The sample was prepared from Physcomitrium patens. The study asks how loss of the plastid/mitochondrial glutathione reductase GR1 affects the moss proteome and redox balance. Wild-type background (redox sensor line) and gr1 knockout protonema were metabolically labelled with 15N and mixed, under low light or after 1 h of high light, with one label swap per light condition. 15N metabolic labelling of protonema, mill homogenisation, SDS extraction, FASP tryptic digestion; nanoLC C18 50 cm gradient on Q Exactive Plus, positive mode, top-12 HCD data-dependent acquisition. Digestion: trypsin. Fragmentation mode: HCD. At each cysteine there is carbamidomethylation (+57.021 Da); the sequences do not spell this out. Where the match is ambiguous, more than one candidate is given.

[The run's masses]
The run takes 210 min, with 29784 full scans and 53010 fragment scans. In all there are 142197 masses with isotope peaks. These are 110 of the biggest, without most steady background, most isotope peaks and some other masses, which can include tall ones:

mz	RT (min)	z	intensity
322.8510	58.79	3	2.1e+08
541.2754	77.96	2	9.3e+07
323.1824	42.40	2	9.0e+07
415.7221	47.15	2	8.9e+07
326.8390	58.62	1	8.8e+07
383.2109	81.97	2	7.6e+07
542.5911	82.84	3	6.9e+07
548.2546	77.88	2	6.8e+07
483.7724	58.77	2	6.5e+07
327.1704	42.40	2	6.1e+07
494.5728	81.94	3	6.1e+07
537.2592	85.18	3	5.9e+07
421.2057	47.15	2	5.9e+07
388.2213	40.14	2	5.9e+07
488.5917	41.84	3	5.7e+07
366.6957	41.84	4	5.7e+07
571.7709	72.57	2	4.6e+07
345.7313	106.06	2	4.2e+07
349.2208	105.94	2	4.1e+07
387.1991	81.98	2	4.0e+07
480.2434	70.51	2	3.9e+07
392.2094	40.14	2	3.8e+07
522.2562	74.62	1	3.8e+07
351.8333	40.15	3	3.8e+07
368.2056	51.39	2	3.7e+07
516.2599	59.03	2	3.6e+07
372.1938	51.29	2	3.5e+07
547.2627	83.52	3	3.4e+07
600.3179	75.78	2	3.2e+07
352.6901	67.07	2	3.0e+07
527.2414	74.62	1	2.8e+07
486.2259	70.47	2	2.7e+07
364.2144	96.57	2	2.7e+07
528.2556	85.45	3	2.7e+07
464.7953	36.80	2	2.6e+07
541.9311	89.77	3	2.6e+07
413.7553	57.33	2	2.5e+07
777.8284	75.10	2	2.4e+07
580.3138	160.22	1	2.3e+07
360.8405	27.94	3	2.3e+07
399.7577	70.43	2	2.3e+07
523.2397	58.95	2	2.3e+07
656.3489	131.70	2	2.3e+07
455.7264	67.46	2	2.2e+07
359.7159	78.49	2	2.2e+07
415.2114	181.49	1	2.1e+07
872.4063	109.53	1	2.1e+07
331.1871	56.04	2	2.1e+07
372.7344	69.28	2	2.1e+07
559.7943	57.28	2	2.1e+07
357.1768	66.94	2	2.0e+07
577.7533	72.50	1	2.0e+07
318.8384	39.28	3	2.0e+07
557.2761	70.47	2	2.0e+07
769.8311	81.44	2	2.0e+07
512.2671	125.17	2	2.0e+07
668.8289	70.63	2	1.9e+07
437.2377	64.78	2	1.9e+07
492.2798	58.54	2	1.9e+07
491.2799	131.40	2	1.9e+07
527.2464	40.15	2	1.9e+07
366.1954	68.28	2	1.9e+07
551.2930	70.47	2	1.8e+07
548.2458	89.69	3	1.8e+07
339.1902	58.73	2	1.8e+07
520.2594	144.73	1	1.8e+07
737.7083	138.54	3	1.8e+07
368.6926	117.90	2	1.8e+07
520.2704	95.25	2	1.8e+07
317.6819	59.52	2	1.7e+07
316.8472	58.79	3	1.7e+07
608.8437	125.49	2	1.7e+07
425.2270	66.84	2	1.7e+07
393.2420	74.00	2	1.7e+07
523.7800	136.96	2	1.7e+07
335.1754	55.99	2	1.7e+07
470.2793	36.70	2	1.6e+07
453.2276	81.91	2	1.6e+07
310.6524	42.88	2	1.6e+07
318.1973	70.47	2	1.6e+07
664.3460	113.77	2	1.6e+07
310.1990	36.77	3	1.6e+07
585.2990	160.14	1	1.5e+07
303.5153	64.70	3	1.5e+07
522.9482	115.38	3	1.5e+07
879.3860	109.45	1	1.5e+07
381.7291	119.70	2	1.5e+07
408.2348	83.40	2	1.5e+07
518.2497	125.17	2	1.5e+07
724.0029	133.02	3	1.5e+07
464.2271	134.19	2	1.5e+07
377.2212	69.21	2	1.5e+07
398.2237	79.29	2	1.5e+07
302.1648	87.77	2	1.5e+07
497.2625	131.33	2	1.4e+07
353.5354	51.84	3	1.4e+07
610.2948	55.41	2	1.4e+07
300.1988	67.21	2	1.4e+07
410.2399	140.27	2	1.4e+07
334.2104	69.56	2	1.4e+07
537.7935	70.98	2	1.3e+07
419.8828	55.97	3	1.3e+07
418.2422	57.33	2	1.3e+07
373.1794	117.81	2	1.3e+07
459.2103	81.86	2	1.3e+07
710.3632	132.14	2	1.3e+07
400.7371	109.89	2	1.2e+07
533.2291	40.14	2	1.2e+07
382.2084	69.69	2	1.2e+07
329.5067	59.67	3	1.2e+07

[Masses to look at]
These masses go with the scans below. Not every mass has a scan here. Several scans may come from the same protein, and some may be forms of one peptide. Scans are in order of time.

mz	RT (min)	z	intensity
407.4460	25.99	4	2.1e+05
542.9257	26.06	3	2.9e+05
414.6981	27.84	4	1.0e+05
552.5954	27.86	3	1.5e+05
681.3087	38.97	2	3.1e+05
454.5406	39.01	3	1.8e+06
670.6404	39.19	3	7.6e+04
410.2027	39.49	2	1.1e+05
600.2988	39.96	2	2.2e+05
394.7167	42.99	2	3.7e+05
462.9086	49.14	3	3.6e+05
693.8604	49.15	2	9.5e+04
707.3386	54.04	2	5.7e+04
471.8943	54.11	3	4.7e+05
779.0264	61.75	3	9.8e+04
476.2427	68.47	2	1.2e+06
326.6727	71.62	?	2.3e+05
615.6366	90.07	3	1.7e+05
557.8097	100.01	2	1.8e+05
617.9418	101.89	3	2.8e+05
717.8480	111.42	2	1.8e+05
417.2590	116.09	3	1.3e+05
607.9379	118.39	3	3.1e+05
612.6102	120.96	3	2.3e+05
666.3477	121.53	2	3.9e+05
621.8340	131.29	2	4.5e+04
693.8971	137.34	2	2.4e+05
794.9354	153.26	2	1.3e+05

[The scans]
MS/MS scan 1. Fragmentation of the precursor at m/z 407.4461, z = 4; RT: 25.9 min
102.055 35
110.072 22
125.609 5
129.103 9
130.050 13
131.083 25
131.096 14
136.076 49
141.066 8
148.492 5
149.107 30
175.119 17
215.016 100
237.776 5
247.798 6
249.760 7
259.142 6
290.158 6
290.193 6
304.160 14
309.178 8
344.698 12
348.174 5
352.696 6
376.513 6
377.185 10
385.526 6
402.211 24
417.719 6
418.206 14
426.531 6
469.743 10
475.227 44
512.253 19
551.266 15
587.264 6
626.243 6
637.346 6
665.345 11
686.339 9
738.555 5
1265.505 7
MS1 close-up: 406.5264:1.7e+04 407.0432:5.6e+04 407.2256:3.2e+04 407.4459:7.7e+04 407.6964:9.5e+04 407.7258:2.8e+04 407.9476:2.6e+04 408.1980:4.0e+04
Rank 1: HKEHIASYGEGNER (good, 90%)
Assigned peaks: 175.119 is y1 | 304.160 is y2 | 418.206 is y3 | 475.227 is y4 | 402.211 is b7^2 | 512.253 is b9^2 | 102.055 is imm E | 110.072 is imm H | 136.076 is imm Y

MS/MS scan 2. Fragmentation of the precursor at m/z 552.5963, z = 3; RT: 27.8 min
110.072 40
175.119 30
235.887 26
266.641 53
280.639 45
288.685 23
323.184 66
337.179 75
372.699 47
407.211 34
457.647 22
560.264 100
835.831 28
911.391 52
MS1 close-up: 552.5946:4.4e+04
Rank 1: HREHIASYGEGNER with an M+1 precursor (good, 85%)
Assigned peaks: 175.119 is y1 | 911.391 is y8 | 560.264 is b4 | 280.639 is b4^2 | 337.179 is b5^2 | 372.699 is b6^2 | 407.211 is b7-H2O^2 | 110.072 is imm H

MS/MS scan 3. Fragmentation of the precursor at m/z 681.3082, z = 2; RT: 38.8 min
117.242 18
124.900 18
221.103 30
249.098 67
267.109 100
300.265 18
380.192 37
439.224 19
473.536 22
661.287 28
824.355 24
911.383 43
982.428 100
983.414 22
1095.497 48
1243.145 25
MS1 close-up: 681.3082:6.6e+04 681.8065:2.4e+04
Rank 1: EHIASYGEGNER (good, 90%)
Assigned peaks: 661.287 is y6 | 824.355 is y7 | 911.383 is y8 | 982.428 is y9 | 1095.497 is y10 | 267.109 is b2 | 380.192 is b3 | 249.098 is b2-H2O

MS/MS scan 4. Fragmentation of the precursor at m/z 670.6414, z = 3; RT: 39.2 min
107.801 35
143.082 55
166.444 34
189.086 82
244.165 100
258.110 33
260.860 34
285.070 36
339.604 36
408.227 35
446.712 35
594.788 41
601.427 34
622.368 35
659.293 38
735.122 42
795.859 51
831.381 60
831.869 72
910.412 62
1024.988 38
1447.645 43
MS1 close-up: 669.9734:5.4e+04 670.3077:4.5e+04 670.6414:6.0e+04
Rank 1: TSSAASEGEETGKESPSEPK with an M+2 precursor (good, 90%)
Assigned peaks: 244.165 is y2 | 594.788 is y11^2 | 795.859 is y15^2 | 831.381 is y16^2 | 910.412 is y18^2 | 189.086 is b2 | 258.110 is b3-H2O | 143.082 is int. AA

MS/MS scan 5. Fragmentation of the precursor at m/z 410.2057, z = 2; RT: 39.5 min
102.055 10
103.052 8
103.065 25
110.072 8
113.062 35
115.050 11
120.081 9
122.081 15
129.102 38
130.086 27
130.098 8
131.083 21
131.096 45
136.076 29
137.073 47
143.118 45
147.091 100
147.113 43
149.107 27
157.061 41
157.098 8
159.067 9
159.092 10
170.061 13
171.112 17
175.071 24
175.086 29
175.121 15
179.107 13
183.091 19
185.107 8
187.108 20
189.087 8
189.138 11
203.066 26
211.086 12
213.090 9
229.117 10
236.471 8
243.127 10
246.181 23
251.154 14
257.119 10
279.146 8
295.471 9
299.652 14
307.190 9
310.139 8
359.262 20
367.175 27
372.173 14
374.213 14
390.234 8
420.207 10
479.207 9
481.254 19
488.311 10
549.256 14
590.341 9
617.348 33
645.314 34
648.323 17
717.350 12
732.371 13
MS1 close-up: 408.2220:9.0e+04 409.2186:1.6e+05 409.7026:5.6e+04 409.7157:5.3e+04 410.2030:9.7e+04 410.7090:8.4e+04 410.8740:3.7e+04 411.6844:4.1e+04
Rank 1: SDEEIVK (good, 90%)
Assigned peaks: 147.113 is y1 | 246.181 is y2 | 359.262 is y3 | 488.311 is y4 | 617.348 is y5 | 732.371 is y6 | 203.066 is b2 | 129.102 is y1-H2O | 130.086 is y1-NH3 | 175.071 is a2 | 102.055 is imm E

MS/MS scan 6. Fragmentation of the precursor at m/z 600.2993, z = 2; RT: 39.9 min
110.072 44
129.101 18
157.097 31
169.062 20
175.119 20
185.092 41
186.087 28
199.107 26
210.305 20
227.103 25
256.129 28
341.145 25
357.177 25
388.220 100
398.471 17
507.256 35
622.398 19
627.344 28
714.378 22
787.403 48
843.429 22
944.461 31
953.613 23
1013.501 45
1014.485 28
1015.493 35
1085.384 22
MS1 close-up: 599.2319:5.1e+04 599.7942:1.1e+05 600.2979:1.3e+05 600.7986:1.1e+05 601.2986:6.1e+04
Rank 1: SPATESPAAPGSK (firm, 99%)
Assigned peaks: 388.220 is y4 | 627.344 is y7 | 714.378 is y8 | 843.429 is y9 | 944.461 is y10 | 1015.493 is y11 | 185.092 is b2 | 256.129 is b3 | 357.177 is b4 | 129.101 is y1-H2O | 157.097 is a2

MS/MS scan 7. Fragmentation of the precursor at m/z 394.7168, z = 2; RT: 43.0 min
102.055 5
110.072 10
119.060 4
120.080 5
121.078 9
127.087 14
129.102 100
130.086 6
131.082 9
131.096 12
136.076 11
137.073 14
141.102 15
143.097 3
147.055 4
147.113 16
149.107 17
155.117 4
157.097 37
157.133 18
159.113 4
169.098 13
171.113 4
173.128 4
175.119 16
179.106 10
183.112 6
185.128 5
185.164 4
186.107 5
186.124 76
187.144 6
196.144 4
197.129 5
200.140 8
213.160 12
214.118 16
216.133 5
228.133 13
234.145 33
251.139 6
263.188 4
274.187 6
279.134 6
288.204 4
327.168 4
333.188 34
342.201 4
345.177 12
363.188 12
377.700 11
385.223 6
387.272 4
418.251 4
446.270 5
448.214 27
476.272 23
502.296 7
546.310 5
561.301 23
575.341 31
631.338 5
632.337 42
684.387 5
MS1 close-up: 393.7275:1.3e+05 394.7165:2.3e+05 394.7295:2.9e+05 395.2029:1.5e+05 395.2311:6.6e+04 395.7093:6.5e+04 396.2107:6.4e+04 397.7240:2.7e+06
Rank 1: GVAIDGTR (fair, 75%)
Assigned peaks: 175.119 is y1 | 333.188 is y3 | 448.214 is y4 | 561.301 is y5 | 632.337 is y6 | 157.097 is b2 | 228.133 is b3 | 129.102 is a2 | 200.140 is a3

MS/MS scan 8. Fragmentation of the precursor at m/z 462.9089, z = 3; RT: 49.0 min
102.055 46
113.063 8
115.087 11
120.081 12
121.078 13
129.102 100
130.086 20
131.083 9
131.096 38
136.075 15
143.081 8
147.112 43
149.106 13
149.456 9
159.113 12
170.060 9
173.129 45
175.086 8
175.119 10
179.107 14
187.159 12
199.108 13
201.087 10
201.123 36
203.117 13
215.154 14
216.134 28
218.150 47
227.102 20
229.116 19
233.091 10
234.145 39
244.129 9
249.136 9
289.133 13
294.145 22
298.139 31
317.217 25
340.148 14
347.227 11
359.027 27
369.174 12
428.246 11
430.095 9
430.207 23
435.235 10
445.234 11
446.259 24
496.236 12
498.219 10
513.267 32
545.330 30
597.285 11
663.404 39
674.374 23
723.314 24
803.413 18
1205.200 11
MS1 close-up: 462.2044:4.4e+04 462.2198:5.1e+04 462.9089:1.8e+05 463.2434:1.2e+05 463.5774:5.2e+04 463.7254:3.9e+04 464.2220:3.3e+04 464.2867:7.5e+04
Rank 1: SKPEAAEEVEVAK (firm, 99%)
Assigned peaks: 147.112 is y1 | 218.150 is y2 | 317.217 is y3 | 159.113 is y3^2 | 446.259 is y4 | 545.330 is y5 | 674.374 is y6 | 803.413 is y7 | 216.134 is b2 | 513.267 is b5 | 129.102 is y1-H2O | 130.086 is y1-NH3 | 201.123 is y2-NH3 | 428.246 is y4-H2O | 199.108 is b2-NH3 | 496.236 is b5-NH3 | 298.139 is int. PEA | 369.174 is int. PEAA | 498.219 is int. PEAAE | 102.055 is imm E

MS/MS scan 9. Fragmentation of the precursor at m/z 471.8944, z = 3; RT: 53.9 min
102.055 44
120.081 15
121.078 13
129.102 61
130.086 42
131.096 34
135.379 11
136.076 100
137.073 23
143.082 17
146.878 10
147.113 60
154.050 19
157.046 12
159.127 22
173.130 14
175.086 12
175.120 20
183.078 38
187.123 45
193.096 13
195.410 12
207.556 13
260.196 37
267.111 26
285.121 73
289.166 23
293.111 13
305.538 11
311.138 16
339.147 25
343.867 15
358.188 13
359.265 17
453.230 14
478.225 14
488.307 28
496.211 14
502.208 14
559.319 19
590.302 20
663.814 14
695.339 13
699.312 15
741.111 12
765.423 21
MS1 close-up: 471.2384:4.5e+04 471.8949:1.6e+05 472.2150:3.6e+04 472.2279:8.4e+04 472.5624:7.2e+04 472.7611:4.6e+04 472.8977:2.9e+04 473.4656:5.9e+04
Rank 1: SM[Oxidation]REEGGYEVIK (firm, 99%)
Assigned peaks: 147.113 is y1 | 260.196 is y2 | 359.265 is y3 | 488.307 is y4 | 590.302 is y10^2 | 663.814 is y11^2 | 129.102 is y1-H2O | 130.086 is y1-NH3 | 502.208 is b4-H2O | 102.055 is imm E | 136.076 is imm Y

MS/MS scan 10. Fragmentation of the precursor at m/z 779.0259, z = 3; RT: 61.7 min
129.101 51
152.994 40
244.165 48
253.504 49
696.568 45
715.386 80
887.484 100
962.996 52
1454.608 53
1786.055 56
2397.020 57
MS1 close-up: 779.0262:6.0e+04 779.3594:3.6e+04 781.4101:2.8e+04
Rank 1: AKAESEAEDGSGDAETAATTPTPK with an M+1 precursor (tentative, 60%)
Assigned peaks: 244.165 is y2 | 715.386 is y7 | 887.484 is y9 | 129.101 is y1-H2O

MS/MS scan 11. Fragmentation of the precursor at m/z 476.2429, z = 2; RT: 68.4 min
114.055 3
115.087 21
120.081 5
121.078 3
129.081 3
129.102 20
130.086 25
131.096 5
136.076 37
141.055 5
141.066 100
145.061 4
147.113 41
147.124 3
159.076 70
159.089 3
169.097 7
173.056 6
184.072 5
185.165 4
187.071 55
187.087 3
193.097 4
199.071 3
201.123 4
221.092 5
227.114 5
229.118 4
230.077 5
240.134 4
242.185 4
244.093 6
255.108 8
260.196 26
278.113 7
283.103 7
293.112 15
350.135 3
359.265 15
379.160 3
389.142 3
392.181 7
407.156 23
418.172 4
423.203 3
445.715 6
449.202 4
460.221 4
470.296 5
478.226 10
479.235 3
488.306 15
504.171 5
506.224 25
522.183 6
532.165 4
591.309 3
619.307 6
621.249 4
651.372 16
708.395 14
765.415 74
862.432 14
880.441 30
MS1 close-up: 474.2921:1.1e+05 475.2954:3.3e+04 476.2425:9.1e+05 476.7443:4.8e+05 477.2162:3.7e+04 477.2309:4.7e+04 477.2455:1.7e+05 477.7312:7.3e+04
Rank 1: ADGGYEVIK (firm, 99%)
Assigned peaks: 147.113 is y1 | 260.196 is y2 | 359.265 is y3 | 488.306 is y4 | 651.372 is y5 | 708.395 is y6 | 765.415 is y7 | 880.441 is y8 | 187.071 is b2 | 244.093 is b3 | 129.102 is y1-H2O | 130.086 is y1-NH3 | 242.185 is y2-H2O | 470.296 is y4-H2O | 862.432 is y8-H2O | 283.103 is b4-H2O | 159.076 is a2 | 145.061 is int. DG-CO | 173.056 is int. DG | 193.097 is int. GY-CO | 201.123 is int. EV-CO | 221.092 is int. GY | 229.118 is int. EV | 230.077 is int. DGG | 278.113 is int. GGY | 293.112 is int. YE | 350.135 is int. GYE | 392.181 is int. YEV | 407.156 is int. GGYE | 449.202 is int. GYEV | 136.076 is imm Y

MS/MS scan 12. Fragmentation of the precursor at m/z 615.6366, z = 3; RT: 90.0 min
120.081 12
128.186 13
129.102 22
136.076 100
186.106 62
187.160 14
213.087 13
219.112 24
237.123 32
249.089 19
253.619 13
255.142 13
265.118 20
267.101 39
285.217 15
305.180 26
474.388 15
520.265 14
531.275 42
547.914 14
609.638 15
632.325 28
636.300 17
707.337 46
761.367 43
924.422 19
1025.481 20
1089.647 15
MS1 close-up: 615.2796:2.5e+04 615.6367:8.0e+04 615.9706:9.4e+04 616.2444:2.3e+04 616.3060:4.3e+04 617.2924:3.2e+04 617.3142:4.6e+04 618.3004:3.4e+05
Rank 1: KTDAGYALTYETPEGTK (firm, 99%)
Assigned peaks: 305.180 is y3 | 531.275 is y5 | 632.325 is y6 | 761.367 is y7 | 924.422 is y8 | 1025.481 is y9 | 237.123 is b5^2 | 636.300 is b6 | 707.337 is b7 | 129.102 is y1-H2O | 609.638 is parent-H2O^3 | 265.118 is int. TY | 136.076 is imm Y

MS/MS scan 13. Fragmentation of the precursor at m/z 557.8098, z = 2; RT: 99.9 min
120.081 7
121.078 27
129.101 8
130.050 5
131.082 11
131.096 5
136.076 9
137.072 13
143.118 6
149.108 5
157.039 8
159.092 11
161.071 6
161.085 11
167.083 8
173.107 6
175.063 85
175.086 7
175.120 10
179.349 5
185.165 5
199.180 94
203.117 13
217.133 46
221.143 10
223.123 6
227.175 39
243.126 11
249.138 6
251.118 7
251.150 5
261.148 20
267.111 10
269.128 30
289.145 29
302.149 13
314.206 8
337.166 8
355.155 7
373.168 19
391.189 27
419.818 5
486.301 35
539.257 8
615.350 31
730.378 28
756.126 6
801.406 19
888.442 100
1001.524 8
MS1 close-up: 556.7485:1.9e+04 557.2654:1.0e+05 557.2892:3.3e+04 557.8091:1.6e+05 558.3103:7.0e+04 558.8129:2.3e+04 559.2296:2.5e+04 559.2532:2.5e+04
Rank 1: LLSADEPTLR (firm, 99%)
Assigned peaks: 175.120 is y1 | 486.301 is y4 | 615.350 is y5 | 730.378 is y6 | 801.406 is y7 | 888.442 is y8 | 1001.524 is y9 | 227.175 is b2 | 314.206 is b3 | 199.180 is a2

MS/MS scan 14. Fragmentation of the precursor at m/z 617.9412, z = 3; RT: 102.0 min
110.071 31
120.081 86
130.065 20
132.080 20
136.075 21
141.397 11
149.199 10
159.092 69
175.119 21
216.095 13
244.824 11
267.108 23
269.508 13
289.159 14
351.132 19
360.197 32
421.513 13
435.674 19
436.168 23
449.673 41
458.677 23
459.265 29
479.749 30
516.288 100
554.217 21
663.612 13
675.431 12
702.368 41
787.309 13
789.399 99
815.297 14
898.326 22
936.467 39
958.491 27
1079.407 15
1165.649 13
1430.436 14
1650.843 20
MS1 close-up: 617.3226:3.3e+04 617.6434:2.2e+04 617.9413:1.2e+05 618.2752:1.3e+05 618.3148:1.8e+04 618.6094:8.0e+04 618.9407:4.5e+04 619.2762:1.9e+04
Rank 1: HETADM[Oxidation]NTFSWGVANR (firm, 99%)
Assigned peaks: 175.119 is y1 | 289.159 is y2 | 360.197 is y3 | 459.265 is y4 | 516.288 is y5 | 702.368 is y6 | 789.399 is y7 | 936.467 is y8 | 267.108 is b2 | 554.217 is b5 | 351.132 is b6^2 | 815.297 is b7 | 458.677 is b8^2 | 898.326 is b8-H2O | 449.673 is b8-H2O^2 | 110.071 is imm H | 120.081 is imm F | 159.092 is imm W

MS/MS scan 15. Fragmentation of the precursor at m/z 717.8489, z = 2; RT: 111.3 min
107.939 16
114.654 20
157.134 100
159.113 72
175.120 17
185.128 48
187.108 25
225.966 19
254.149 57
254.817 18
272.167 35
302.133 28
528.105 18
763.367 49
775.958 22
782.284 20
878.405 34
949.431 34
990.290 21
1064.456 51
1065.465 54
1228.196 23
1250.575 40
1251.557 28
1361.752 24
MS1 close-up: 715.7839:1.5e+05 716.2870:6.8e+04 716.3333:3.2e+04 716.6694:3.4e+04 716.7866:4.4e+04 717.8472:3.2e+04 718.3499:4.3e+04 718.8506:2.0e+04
Rank 1: AISVDADSEQFPR (firm, 99%)
Assigned peaks: 175.120 is y1 | 272.167 is y2 | 763.367 is y6 | 878.405 is y7 | 949.431 is y8 | 1064.456 is y9 | 1250.575 is y11 | 185.128 is b2 | 254.149 is b3-H2O | 157.134 is a2 | 159.113 is int. SV-CO | 187.108 is int. SV | 302.133 is int. SVD | 1065.465 is y9 iso1

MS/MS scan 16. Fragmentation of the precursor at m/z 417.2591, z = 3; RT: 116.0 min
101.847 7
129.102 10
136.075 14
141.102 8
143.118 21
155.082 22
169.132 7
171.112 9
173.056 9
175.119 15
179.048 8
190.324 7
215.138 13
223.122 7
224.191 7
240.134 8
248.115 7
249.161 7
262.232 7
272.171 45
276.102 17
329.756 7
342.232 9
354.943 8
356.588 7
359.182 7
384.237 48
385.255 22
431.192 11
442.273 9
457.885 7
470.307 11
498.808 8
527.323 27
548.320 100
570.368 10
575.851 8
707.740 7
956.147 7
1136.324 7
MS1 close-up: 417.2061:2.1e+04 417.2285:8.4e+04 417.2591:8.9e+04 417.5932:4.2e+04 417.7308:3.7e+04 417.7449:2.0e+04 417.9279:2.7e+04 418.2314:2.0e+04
Rank 1: VPGIAELGLKPR (firm, 98%)
Assigned peaks: 175.119 is y1 | 272.171 is y2 | 570.368 is y5 | 342.232 is y6^2 | 442.273 is y8^2 | 498.808 is y9^2 | 527.323 is y10^2 | 575.851 is y11^2 | 384.237 is y11^3 | 169.132 is a2

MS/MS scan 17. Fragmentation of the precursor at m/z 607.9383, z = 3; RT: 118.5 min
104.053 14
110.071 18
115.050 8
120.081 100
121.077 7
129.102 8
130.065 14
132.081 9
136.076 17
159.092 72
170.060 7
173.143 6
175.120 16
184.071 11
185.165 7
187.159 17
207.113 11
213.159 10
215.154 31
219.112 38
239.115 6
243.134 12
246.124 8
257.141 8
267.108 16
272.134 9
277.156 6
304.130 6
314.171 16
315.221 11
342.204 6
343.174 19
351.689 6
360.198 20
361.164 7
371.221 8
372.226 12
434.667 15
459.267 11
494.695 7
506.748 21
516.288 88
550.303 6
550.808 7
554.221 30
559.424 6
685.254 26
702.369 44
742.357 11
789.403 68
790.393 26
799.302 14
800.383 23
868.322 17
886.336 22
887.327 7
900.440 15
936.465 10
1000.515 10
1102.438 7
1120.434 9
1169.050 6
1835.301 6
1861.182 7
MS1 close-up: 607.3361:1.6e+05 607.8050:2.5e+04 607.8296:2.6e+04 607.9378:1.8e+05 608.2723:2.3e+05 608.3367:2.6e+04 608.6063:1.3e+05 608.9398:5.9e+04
Rank 1: HETADMNSFSWGVANR (firm, 99%)
Assigned peaks: 175.120 is y1 | 360.198 is y3 | 459.267 is y4 | 516.288 is y5 | 702.369 is y6 | 351.689 is y6^2 | 789.403 is y7 | 936.465 is y8 | 267.108 is b2 | 554.221 is b5 | 685.254 is b6 | 799.302 is b7 | 886.336 is b8 | 1120.434 is b10 | 272.134 is y2-NH3 | 343.174 is y3-NH3 | 868.322 is b8-H2O | 434.667 is b8-H2O^2 | 239.115 is a2 | 104.053 is imm M | 110.071 is imm H | 120.081 is imm F | 159.092 is imm W

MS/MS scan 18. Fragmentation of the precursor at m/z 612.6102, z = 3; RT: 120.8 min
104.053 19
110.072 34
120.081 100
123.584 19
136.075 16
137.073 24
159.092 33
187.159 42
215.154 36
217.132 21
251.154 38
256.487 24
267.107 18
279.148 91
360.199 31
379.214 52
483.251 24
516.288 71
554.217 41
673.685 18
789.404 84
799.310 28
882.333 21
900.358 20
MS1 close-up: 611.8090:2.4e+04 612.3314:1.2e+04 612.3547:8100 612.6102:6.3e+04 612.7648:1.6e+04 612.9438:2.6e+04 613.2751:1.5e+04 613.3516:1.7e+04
Against scan 14, this peptide measures about 15.99 Da lighter. Shared peaks include scan 14's b2, b5, y3, y5 and y7. Shifted by that mass: that scan's b7 to 799.310.
Rank 1: HETADMNTFSWGVANR (good, 90%)
Assigned peaks: 360.199 is y3 | 516.288 is y5 | 789.404 is y7 | 267.107 is b2 | 554.217 is b5 | 799.310 is b7 | 900.358 is b8 | 882.333 is b8-H2O | 104.053 is imm M | 110.072 is imm H | 120.081 is imm F | 159.092 is imm W

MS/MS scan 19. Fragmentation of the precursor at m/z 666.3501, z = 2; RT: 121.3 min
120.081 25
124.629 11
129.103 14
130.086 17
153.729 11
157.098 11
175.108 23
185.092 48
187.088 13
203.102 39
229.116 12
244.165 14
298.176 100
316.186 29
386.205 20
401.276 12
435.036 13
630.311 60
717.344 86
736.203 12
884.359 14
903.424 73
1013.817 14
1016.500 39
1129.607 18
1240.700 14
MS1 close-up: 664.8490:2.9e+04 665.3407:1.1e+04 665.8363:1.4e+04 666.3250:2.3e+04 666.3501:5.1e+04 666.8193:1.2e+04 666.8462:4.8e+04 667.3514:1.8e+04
Rank 1: TTILWSPEEQK (firm, 99%)
Assigned peaks: 630.311 is y5 | 717.344 is y6 | 903.424 is y7 | 1016.500 is y8 | 1129.607 is y9 | 203.102 is b2 | 316.186 is b3 | 129.103 is y1-H2O | 130.086 is y1-NH3 | 386.205 is y3-H2O | 185.092 is b2-H2O | 298.176 is b3-H2O | 175.108 is a2

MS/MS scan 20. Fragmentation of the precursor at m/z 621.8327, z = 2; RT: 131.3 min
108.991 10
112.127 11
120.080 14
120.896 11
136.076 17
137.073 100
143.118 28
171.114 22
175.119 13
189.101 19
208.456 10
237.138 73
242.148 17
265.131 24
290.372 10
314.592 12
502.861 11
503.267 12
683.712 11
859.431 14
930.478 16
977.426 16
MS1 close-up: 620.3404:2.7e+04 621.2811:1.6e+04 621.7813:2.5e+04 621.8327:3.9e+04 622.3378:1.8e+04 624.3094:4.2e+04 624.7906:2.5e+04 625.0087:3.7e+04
Rank 1: GIAAADQLWAAR (good, 95%)
Assigned peaks: 175.119 is y1 | 503.267 is y4 | 859.431 is y7 | 930.478 is y8 | 171.114 is b2 | 242.148 is b3 | 143.118 is a2

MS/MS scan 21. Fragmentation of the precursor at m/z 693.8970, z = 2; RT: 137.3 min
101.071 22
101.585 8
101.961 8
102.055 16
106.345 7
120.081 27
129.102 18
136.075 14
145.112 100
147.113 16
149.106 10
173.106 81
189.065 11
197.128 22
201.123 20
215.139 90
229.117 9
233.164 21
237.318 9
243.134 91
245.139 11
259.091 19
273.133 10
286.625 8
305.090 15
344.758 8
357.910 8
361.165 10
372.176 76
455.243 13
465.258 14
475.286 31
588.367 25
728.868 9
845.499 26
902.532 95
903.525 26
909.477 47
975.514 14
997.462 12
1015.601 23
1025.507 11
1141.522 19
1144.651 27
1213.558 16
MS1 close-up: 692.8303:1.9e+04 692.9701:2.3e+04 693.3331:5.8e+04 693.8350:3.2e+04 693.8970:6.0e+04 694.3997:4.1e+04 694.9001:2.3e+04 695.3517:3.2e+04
Rank 1: LEEIGGSIIGGTIK (firm, 99%)
Assigned peaks: 147.113 is y1 | 475.286 is y5 | 588.367 is y6 | 845.499 is y9 | 902.532 is y10 | 1015.601 is y11 | 1144.651 is y12 | 243.134 is b2 | 372.176 is b3 | 129.102 is y1-H2O | 215.139 is a2 | 201.123 is int. SI | 259.091 is int. EE | 102.055 is imm E

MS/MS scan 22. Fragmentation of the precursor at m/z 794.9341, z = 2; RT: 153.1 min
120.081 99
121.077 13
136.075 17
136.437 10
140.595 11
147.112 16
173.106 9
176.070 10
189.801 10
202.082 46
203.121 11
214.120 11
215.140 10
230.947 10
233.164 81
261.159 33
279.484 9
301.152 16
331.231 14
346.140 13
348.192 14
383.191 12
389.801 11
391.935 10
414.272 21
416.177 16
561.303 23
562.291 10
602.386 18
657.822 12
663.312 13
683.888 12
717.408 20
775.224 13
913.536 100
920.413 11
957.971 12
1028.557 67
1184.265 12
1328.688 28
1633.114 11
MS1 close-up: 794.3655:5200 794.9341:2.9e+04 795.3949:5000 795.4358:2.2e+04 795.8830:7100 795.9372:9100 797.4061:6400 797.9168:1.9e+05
Rank 1: FLSNVDPVDASIALK (firm, 99%)
Assigned peaks: 147.112 is y1 | 331.231 is y3 | 602.386 is y6 | 717.408 is y7 | 913.536 is y9 | 1028.557 is y10 | 1328.688 is y13 | 261.159 is b2 | 348.192 is b3 | 561.303 is b5 | 233.164 is a2 | 202.082 is int. SN | 214.120 is int. NV | 301.152 is int. SNV | 383.191 is int. PVDA | 416.177 is int. SNVD | 120.081 is imm F

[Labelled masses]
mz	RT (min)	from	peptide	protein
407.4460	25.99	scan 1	HKEHIASYGEGNER	a variant or close relative of Glutamine synthetase (A9RP01)
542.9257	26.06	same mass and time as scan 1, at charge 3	HKEHIASYGEGNER	a variant or close relative of Glutamine synthetase (A9RP01)
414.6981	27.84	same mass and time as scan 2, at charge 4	HREHIASYGEGNER with an M+1 precursor	Glutamine synthetase (A9RP01)
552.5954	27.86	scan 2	HREHIASYGEGNER with an M+1 precursor	Glutamine synthetase (A9RP01)
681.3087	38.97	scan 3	EHIASYGEGNER	Glutamine synthetase (A9RP01)
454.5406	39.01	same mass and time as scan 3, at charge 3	EHIASYGEGNER	Glutamine synthetase (A9RP01)
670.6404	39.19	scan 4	TSSAASEGEETGKESPSEPK with an M+2 precursor	Formamidopyrimidine-DNA glycosylase catalytic domain-containing protein (A0A2K1K8K5)
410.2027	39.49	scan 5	SDEEIVK	Protoporphyrinogen oxidase (A0A2K1LAX3)
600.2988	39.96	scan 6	SPATESPAAPGSK	Formamidopyrimidine-DNA glycosylase catalytic domain-containing protein (A0A2K1K8K5)
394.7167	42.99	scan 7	GVAIDGTR (uncertain)	Glucose-6-phosphate isomerase (A9S1G3), if the peptide is right
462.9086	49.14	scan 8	SKPEAAEEVEVAK	Formamidopyrimidine-DNA glycosylase catalytic domain-containing protein (A0A2K1K8K5)
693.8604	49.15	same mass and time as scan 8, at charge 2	SKPEAAEEVEVAK	Formamidopyrimidine-DNA glycosylase catalytic domain-containing protein (A0A2K1K8K5)
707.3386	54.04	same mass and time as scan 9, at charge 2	SM[Oxidation]REEGGYEVIK	Glutamine synthetase (A9RP01)
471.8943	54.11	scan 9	SM[Oxidation]REEGGYEVIK	Glutamine synthetase (A9RP01)
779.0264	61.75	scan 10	AKAESEAEDGSGDAETAATTPTPK with an M+1 precursor (uncertain)	Formamidopyrimidine-DNA glycosylase catalytic domain-containing protein (A0A2K1K8K5), if the peptide is right
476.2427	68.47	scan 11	ADGGYEVIK	a variant or close relative of Glutamine synthetase (A9RP01)
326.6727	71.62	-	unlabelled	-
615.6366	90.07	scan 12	KTDAGYALTYETPEGTK	Protoporphyrinogen oxidase (A0A2K1LAX3)
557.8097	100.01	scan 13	LLSADEPTLR	Fumarylacetoacetase (A0A7I4DWH1)
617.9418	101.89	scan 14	HETADM[Oxidation]NTFSWGVANR	Glutamine synthetase (A9RP01)
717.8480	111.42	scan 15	AISVDADSEQFPR	Formamidopyrimidine-DNA glycosylase catalytic domain-containing protein (A0A2K1K8K5)
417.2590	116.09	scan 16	VPGIAELGLKPR	Uncharacterized protein (A0A2K1KBG9)
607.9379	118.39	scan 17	HETADMNSFSWGVANR	a variant or close relative of Glutamine synthetase (A9RP01)
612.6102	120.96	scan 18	HETADMNTFSWGVANR	Glutamine synthetase (A9RP01)
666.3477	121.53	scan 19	TTILWSPEEQK	Glutamine synthetase (A9RP01)
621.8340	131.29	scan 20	GIAAADQLWAAR	Glutamine synthetase (A9RP01)
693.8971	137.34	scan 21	LEEIGGSIIGGTIK	Protoporphyrinogen oxidase (A0A2K1LAX3)
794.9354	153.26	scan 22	FLSNVDPVDASIALK	Glucose-6-phosphate isomerase (A9S1G3)

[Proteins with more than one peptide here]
- Scans 1, 2, 3, 9, 11, 14, 17, 18, 19 and 20: 9 peptides of Glutamine synthetase (LOC112295368, A9RP01) or of its close relatives.
- Scans 4, 6, 8 and 15: 4 peptides of Formamidopyrimidine-DNA glycosylase catalytic domain-containing protein (LOC112285495, A0A2K1K8K5). These scans cover residues 227-239, 352-364, 374-393 and 439-451 of its 506 residues. Scan 10 may belong here too.
- Scans 5, 12 and 21: 3 peptides of Protoporphyrinogen oxidase (LOC112286442, A0A2K1LAX3). These scans cover residues 268-281, 339-355 and 468-474 of its 570 residues.